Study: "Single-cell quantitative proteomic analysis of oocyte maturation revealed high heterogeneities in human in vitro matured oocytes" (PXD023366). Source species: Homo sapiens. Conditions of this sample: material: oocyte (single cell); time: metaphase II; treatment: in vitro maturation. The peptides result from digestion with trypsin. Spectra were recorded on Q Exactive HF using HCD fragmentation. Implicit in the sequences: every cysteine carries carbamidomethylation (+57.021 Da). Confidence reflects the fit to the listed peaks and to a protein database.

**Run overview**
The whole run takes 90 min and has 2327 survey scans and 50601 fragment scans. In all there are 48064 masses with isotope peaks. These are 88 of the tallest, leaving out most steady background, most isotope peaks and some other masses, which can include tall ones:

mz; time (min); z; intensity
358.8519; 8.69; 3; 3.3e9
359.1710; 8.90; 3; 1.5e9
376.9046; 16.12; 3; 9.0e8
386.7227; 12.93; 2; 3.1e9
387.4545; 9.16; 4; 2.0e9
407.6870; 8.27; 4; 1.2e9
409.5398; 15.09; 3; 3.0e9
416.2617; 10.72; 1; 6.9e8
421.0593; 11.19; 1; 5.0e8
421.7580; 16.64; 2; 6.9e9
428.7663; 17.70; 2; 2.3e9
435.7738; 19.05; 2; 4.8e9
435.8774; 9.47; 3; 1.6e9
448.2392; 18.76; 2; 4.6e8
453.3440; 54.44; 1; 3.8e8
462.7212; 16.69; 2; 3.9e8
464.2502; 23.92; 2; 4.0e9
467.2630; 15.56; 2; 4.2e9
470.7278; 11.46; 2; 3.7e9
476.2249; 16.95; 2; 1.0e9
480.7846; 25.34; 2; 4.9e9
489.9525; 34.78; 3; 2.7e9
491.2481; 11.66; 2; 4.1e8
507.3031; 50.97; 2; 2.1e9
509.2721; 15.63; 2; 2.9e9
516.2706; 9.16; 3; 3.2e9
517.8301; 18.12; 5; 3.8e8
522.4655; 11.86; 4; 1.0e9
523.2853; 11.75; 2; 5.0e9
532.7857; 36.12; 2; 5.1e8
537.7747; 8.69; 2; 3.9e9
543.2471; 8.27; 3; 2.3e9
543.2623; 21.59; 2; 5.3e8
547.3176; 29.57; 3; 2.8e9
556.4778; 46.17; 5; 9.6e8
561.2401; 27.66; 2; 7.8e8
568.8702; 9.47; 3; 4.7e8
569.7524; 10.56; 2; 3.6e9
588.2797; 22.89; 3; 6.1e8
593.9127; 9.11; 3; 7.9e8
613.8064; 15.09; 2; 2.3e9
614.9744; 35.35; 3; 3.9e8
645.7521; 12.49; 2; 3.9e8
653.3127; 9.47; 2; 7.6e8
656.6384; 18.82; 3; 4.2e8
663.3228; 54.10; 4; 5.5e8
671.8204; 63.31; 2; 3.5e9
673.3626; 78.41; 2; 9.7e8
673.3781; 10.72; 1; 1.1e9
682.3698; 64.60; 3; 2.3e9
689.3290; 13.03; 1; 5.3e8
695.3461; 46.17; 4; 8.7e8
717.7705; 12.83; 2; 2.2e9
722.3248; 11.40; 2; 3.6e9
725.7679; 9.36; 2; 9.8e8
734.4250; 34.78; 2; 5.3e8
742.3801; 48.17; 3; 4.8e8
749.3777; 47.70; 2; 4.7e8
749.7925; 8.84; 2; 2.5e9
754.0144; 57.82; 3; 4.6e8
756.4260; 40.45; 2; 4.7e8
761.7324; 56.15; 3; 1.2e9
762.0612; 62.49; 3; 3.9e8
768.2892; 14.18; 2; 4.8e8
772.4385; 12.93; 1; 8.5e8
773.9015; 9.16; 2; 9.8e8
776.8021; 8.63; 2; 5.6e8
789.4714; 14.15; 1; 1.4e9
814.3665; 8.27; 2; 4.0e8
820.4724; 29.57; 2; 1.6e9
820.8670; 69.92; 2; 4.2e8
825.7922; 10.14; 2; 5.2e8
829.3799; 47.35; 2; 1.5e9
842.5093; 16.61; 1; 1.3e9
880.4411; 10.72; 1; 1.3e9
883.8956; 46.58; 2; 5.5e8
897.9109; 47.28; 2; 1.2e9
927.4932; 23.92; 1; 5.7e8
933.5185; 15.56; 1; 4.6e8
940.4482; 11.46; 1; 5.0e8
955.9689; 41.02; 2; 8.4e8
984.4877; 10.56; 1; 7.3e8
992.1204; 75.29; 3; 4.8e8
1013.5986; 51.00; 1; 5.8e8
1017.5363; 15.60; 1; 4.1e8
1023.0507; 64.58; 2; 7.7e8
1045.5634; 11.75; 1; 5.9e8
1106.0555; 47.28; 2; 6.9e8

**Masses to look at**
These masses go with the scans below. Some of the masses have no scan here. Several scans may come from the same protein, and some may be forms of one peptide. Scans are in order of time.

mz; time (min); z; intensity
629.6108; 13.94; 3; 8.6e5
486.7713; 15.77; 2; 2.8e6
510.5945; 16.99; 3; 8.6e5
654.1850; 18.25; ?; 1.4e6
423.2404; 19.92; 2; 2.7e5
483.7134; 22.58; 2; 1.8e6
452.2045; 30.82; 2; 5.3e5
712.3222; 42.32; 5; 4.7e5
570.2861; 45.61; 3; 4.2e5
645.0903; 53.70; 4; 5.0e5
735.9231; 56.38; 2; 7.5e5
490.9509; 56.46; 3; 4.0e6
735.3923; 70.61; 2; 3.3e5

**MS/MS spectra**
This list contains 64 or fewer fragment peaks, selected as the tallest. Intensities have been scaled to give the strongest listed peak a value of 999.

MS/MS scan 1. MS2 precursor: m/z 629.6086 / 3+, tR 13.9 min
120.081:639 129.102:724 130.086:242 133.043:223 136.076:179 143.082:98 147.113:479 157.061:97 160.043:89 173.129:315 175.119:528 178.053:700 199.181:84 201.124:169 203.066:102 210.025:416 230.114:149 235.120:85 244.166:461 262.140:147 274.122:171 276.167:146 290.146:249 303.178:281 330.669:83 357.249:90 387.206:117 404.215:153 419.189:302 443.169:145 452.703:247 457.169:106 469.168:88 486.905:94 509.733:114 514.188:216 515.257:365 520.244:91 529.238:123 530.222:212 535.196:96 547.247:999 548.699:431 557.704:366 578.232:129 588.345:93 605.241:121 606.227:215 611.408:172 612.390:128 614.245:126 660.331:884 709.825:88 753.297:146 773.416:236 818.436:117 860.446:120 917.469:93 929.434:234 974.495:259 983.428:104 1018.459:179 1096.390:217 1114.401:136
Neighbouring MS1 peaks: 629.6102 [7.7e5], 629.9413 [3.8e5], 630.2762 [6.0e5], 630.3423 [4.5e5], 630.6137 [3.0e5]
Proposed sequence: SDEHHFCGGSLIQEDR [0.99]
Fragment matches:
imm(F): 120.081
imm(C(cam)): 133.043
internal-SL-CO: 173.129
y1: 175.119
internal-SL: 201.124
b2: 203.066
y2: 290.146
y5++: 330.669
y3: 419.189
b7++: 457.169
b4: 469.168
b9++: 514.188
y4-H2O: 529.238
y4-NH3: 530.222
y4: 547.247
b10-H2O++: 548.699
b10++: 557.704
a5: 578.232
b11-H2O++: 605.241
b5: 606.227
b11++: 614.245
y5: 660.331
y12++: 709.825
b6: 753.297
y6: 773.416
y7: 860.446
y8: 917.469
y9: 974.495
b10-H2O: 1096.390
b10: 1114.401

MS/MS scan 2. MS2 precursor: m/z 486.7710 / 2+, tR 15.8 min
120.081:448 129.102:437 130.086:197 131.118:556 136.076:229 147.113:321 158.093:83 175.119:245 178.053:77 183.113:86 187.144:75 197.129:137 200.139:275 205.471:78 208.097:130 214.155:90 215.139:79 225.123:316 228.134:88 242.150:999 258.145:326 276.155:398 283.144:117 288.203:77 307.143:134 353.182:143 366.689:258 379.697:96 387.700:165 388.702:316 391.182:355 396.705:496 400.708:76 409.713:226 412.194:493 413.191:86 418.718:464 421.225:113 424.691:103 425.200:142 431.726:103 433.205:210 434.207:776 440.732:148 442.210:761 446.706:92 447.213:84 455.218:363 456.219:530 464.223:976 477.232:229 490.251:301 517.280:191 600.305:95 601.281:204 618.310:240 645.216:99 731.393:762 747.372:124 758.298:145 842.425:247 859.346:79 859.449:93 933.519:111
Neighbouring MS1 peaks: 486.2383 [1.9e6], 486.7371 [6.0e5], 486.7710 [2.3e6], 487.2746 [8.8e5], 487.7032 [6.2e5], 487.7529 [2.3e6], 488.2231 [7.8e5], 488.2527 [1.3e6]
Proposed sequence: LQIQVDEK [0.99]
Fragment matches:
y1-H2O: 129.102
y1-NH3: 130.086
y1: 147.113
a2: 214.155
b2-NH3: 225.123
b2: 242.150
y2-H2O: 258.145
y2: 276.155
y3: 391.182
y7-H2O++: 421.225
y4: 490.251
y5-NH3: 601.281
y5: 618.310
y6: 731.393
y7-NH3: 842.425
y7: 859.449

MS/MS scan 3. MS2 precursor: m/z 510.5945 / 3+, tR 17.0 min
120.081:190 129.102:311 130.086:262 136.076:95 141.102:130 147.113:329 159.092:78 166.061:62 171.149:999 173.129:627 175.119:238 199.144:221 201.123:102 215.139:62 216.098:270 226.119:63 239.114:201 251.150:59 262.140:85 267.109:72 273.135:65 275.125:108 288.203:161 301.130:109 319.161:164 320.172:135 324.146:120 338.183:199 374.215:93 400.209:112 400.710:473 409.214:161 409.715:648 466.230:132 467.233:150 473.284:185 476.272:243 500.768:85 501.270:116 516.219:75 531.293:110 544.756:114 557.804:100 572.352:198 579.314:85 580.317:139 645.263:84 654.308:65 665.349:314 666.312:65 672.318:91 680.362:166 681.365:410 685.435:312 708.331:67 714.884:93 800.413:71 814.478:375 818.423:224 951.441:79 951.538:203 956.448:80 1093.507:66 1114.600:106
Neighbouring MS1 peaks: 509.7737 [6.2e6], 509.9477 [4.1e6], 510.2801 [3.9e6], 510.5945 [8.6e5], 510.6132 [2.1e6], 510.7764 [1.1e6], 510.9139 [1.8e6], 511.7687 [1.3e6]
Proposed sequence: VVTAAHCLDSLSEK [0.90]
Fragment matches:
y1-H2O: 129.102
y1-NH3: 130.086
y1: 147.113
a2: 171.149
b2: 199.144
y4: 476.272
y9++: 544.756
y12++: 666.312
y8: 951.441
Likely also present: VVSQYHELVVQAR/3 at m/z 509.95, with y1 175.119, y3 374.215, y4 473.284, y5 572.352, y6 685.435, y7 814.478, y8 951.538, y9 1114.600

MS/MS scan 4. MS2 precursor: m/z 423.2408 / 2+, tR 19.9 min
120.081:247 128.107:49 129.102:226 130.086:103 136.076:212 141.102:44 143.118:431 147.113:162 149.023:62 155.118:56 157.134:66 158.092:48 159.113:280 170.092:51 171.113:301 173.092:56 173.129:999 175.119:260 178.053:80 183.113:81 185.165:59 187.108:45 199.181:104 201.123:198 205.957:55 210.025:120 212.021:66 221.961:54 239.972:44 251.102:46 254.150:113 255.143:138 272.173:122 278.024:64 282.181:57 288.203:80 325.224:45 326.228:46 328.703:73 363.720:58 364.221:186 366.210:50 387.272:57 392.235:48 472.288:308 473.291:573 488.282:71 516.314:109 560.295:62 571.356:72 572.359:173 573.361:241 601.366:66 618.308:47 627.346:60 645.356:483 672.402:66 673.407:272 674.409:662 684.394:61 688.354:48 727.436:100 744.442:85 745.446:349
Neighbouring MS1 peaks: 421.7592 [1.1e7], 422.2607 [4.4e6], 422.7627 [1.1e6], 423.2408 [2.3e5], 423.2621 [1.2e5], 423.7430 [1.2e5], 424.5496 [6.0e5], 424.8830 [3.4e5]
Proposed sequence: SIEEIVR [0.25] or SIEEVLR [0.15] or SLEEVLR [0.15]
Fragment matches, assuming the first:
y1-NH3: 158.092
a2: 173.129
y1: 175.119
b2-H2O: 183.113
b2: 201.123
y3: 387.272
y4: 516.314
y5-H2O: 627.346
y5: 645.356

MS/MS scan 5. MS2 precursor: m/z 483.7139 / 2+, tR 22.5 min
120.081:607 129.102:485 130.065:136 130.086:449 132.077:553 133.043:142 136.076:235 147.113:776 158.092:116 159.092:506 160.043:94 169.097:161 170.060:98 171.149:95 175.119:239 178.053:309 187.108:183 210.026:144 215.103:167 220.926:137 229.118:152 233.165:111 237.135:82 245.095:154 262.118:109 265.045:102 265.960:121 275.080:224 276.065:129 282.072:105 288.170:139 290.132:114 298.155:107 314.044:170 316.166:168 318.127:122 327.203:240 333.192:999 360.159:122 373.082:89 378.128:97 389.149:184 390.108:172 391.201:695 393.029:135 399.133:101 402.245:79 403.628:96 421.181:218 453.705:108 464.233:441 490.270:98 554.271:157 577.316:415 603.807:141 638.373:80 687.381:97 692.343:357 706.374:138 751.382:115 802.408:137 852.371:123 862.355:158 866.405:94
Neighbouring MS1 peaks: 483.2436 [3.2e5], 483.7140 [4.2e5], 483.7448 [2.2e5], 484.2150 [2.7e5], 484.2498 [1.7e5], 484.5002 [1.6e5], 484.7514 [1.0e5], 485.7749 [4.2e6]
Proposed sequence: NCDLMWK [0.99]
Fragment matches:
y1-H2O: 129.102
y1-NH3: 130.086
imm(C(cam)): 133.043
y1: 147.113
imm(W): 159.092
b2: 275.080
y2-NH3: 316.166
y2: 333.192
internal-DLM: 360.159
b3-NH3: 373.082
internal-CDL: 389.149
b3: 390.108
y3: 464.233
y4: 577.316
y5: 692.343
y6: 852.371
Likely also present: VDFNVPM[Oxidation]K/2 at m/z 483.24, with b2 215.103, y3 391.201, y4 490.270, y6 751.382, y7 866.405

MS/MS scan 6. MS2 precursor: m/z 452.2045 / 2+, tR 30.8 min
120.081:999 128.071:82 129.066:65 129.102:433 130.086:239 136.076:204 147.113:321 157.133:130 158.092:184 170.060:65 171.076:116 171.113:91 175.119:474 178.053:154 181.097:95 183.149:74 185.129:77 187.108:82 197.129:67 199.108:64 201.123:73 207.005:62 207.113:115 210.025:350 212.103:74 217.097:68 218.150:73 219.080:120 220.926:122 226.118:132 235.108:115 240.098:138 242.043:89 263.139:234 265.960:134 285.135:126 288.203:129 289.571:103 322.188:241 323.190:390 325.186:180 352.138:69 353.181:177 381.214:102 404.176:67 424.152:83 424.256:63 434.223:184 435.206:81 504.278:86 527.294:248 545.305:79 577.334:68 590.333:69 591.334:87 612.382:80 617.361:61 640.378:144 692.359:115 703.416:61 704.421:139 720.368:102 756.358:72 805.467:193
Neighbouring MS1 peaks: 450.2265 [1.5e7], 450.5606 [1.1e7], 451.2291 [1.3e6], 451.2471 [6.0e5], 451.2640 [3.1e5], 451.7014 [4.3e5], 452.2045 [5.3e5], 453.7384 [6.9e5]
Proposed sequence: M[Oxidation]LDM[Oxidation]SFK [0.90]
Fragment matches:
imm(F): 120.081
y1-H2O: 129.102
y1-NH3: 130.086
y1: 147.113
b2-CH4SO: 197.129
y3: 381.214
y6-CH4SO: 692.359
y6: 756.358

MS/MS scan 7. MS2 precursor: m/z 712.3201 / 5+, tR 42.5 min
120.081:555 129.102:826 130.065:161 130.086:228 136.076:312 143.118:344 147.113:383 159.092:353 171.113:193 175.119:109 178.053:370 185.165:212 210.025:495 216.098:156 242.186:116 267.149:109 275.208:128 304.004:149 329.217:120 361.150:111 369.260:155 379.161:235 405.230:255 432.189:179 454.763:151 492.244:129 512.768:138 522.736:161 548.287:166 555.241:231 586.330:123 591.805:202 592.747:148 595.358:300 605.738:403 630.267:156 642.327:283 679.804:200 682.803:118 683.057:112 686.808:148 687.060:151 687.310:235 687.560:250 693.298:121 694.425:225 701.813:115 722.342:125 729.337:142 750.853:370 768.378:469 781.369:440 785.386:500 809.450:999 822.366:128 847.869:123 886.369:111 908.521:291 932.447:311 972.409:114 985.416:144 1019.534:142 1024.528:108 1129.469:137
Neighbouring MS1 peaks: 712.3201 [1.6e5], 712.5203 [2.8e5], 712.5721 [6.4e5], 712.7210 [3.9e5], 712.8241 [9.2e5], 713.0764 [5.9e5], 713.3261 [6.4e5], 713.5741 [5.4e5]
Proposed sequence: GLTEGLHGFHVHEFGDNTAGCTSAGPHFNPLSR, carrying a calcium ion in place of two protons (+37.947 Da) at an undetermined site [0.40]
Fragment matches:
imm(F): 120.081
a2: 143.118
b2: 171.113
y1: 175.119
internal-SAG: 216.098
y9++: 512.768
y10++: 548.287
y5: 586.330
y11++: 591.805
y12++: 642.327
y13++: 722.342
y14++: 750.853
b16++: 886.369
b18-NH3++: 985.416
y9: 1024.528

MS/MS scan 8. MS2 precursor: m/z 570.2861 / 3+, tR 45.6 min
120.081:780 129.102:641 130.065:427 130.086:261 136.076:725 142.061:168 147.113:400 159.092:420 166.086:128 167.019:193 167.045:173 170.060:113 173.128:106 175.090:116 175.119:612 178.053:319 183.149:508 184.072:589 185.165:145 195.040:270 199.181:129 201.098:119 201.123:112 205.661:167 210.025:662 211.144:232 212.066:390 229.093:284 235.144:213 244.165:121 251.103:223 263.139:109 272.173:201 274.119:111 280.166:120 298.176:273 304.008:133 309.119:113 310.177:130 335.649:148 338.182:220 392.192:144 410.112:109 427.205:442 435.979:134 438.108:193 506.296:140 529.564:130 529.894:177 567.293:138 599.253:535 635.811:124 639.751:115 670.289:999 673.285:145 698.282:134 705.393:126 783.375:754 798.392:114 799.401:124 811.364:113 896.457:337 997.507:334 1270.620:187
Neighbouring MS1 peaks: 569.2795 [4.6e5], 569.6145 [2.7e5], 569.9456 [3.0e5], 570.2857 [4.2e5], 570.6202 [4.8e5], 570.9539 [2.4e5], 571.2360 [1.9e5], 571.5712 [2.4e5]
Proposed sequence: NNPLSWTIIAGDHDR [0.99]
Fragment matches:
imm(W): 159.092
y1: 175.119
a2: 201.098
b2-NH3: 212.066
b2: 229.093
internal-PLS-H2O: 280.166
internal-PLS: 298.176
b3-NH3: 309.119
y6++: 335.649
y7++: 392.192
y3: 427.205
y5: 599.253
y11++: 635.811
y6: 670.289
y7: 783.375
y8: 896.457
y9: 997.507
y11: 1270.620

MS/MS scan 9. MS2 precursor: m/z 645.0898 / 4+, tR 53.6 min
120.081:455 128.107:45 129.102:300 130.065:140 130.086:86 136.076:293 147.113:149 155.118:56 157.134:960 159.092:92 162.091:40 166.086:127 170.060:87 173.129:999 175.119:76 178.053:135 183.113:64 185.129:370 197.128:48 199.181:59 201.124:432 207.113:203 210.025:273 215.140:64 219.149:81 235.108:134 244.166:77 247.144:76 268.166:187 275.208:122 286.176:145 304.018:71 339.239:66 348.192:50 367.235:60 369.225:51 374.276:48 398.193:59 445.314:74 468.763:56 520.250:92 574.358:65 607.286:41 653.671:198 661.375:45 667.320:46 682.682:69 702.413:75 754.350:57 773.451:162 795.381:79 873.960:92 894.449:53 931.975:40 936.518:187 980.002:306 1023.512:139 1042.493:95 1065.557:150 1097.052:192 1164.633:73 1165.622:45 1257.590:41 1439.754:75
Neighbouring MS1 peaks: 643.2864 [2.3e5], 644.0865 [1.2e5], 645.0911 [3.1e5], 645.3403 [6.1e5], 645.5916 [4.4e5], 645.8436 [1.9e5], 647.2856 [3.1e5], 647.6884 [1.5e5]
Proposed sequence: AITVFSPDGHLFQVEYAQEAVKK [0.99]
Fragment matches:
imm(F): 120.081
y1-H2O: 129.102
y1-NH3: 130.086
imm(Y): 136.076
y1: 147.113
a2: 157.134
internal-TV-CO: 173.129
internal-TV-H2O: 183.113
b2: 185.129
internal-IT-H2O: 197.128
internal-TV: 201.124
internal-FS-CO: 207.113
internal-IT: 215.140
internal-VF-CO: 219.149
internal-FS: 235.108
internal-VF: 247.144
b3-H2O: 268.166
y2: 275.208
b3: 286.176
internal-TVF: 348.192
b4-H2O: 367.235
y3: 374.276
y4: 445.314
y8++: 468.763
internal-PDGHL: 520.250
y5: 574.358
y17+++: 653.671
internal-PDGHLF: 667.320
y18+++: 682.682
y6: 702.413
y7: 773.451
y15++: 873.960
y8: 936.518
y17++: 980.002
y18++: 1023.512
y9: 1065.557
y19++: 1097.052
y10: 1164.633
y12: 1439.754

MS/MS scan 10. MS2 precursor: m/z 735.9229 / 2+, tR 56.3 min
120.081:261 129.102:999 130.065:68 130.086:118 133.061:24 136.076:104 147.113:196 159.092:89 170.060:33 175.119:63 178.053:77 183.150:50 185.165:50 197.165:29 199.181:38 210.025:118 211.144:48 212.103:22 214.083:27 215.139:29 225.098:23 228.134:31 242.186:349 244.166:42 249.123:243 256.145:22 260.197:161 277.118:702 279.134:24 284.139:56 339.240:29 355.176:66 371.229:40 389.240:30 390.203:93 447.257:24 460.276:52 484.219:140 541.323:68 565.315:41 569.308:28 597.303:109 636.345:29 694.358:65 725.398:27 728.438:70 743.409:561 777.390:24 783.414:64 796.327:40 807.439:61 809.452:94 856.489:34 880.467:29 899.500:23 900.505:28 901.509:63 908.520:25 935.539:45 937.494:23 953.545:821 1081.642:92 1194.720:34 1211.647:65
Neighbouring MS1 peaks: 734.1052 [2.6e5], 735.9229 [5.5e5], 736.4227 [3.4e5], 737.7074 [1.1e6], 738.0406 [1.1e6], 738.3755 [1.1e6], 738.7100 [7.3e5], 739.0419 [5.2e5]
Proposed sequence: FELKPIPWAELK [0.99]
Fragment matches:
imm(F): 120.081
y1-H2O: 129.102
y1-NH3: 130.086
y1: 147.113
imm(W): 159.092
internal-PI-CO: 183.150
internal-PI: 211.144
y2-H2O: 242.186
a2: 249.123
internal-PW-CO: 256.145
y2: 260.197
b2: 277.118
internal-PW: 284.139
internal-LKP: 339.240
internal-PWA: 355.176
y3-H2O: 371.229
y3: 389.240
b3: 390.203
y4: 460.276
internal-PWAE: 484.219
y9++: 541.323
internal-PIPWA: 565.315
internal-PWAEL: 597.303
internal-PIPWAE: 694.358
y6-H2O: 725.398
b6: 728.438
y6: 743.409
y7: 856.489
y8-H2O: 935.539
y8: 953.545
y9: 1081.642
y10: 1194.720
b10: 1211.647

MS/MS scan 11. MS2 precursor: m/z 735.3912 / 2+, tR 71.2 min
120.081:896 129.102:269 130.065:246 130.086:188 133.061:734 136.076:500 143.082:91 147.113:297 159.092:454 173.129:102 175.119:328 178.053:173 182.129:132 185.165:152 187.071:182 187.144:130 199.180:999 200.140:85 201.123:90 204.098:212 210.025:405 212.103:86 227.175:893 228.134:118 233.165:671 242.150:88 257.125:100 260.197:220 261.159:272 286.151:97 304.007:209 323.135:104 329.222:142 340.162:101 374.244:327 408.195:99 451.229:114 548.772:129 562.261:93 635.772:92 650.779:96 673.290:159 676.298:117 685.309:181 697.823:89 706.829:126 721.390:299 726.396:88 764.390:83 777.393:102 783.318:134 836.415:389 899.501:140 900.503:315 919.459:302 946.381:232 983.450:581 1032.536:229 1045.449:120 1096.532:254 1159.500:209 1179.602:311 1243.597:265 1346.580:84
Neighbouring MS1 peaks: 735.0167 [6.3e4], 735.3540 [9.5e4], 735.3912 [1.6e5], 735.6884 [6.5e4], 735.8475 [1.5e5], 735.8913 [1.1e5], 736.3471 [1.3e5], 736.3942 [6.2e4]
Proposed sequence: ILFIM[Oxidation]DGFEQLK [0.99]
Fragment matches:
imm(F): 120.081
y1-H2O: 129.102
y1-NH3: 130.086
y1: 147.113
a2: 199.180
b2: 227.175
y2: 260.197
b3: 374.244
internal-FIM[Oxidation]: 408.195
y9++: 548.772
y6: 721.390
y7: 836.415
y8: 983.450
y9-CH4SO: 1032.536
y9: 1096.532
y10-CH4SO: 1179.602
y10: 1243.597

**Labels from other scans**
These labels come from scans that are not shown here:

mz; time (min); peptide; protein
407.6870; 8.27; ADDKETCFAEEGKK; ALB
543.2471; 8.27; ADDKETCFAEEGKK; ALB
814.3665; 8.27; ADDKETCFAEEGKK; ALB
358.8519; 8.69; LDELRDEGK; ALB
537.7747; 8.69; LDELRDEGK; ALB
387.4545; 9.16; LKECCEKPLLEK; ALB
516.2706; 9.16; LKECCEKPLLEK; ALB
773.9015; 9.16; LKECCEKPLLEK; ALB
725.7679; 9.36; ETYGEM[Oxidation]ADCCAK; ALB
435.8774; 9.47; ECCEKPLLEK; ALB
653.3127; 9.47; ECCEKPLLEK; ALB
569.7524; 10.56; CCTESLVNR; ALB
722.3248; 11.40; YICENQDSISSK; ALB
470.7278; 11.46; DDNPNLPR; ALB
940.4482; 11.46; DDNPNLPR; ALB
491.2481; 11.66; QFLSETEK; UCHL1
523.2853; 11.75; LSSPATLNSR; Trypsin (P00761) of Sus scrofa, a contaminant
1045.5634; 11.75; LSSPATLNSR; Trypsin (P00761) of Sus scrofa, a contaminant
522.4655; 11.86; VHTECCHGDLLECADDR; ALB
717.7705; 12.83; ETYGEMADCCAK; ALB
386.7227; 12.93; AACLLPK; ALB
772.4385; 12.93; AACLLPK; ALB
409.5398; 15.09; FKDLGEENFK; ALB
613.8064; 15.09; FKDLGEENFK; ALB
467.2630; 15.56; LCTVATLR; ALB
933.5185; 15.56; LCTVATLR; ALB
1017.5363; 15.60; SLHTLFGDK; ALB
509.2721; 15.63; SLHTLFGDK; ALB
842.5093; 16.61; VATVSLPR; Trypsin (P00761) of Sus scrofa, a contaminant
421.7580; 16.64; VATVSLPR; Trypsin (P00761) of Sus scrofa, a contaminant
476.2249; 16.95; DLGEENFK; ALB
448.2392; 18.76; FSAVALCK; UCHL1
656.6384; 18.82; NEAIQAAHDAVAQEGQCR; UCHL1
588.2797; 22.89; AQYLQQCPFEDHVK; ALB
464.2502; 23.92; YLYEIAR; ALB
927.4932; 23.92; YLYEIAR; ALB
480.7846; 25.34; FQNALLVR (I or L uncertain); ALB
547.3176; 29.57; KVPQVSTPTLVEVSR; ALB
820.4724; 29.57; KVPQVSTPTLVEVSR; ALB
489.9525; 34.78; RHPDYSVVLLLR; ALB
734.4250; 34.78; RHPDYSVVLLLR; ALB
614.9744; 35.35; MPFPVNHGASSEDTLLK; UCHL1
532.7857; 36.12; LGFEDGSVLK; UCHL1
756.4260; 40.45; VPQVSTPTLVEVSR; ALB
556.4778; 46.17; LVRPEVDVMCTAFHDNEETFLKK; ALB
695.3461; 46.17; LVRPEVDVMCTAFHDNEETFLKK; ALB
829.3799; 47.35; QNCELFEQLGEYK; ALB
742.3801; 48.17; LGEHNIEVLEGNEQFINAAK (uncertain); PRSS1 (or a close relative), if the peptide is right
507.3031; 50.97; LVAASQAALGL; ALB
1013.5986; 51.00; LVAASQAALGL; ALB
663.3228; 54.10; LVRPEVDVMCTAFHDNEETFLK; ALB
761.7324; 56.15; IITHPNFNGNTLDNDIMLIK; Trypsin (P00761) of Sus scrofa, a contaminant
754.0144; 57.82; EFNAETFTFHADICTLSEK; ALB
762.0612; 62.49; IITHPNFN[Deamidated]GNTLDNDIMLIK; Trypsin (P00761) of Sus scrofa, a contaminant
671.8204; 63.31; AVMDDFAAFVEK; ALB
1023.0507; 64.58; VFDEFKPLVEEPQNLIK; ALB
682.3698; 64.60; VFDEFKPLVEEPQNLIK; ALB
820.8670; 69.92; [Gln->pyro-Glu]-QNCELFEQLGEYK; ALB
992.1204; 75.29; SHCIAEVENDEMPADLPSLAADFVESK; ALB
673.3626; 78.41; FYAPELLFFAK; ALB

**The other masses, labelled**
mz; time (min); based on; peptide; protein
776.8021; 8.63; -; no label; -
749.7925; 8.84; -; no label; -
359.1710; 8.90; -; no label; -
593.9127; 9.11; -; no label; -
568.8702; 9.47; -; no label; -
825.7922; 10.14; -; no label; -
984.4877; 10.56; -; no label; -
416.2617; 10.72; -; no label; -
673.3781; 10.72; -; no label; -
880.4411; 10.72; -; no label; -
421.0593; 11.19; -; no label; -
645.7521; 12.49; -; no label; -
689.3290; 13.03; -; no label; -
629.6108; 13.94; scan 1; SDEHHFCGGSLIQEDR; OVCH1
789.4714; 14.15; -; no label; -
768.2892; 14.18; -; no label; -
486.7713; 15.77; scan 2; LQIQVDEK; ISCU
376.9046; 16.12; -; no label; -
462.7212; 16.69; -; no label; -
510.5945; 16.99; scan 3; VVTAAHCLDSLSEK; OVCH1
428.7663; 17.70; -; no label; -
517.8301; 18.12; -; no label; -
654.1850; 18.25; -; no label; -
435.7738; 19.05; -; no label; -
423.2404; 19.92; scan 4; SIEEIVR (only a guess); -
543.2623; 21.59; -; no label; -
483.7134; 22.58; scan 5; NCDLMWK; QDPR
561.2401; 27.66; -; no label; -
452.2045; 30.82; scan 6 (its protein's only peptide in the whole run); M[Oxidation]LDM[Oxidation]SFK; SYNE2 (rests on one peptide)
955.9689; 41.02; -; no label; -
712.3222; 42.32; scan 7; GLTEGLHGFHVHEFGDNTAGCTSAGPHFNPLSR with a calcium ion in place of two protons (+37.947 Da); the site is not settled (only a guess); SOD1, if the peptide is right
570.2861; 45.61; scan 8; NNPLSWTIIAGDHDR; OVCH1
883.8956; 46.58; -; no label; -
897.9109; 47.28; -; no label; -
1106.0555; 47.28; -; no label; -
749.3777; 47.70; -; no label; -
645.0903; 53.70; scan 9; AITVFSPDGHLFQVEYAQEAVKK; PSMA7 (or a close relative)
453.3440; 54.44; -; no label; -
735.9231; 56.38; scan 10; FELKPIPWAELK; NLRP9
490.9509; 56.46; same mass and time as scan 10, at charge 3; FELKPIPWAELK; NLRP9
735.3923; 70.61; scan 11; ILFIM[Oxidation]DGFEQLK; NLRP9

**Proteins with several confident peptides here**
- Scans 1, 3 and 8: 3 peptides of Ovochymase-1 (OVCH1, Q7RTY7). These scans cover residues 66-95 and 621-635 of its 1134 residues.
- Scans 10 and 11: 2 peptides of NACHT, LRR and PYD domains-containing protein 9 (NLRP9, Q7RTR0). These scans cover residues 37-48 and 223-234 of its 991 residues.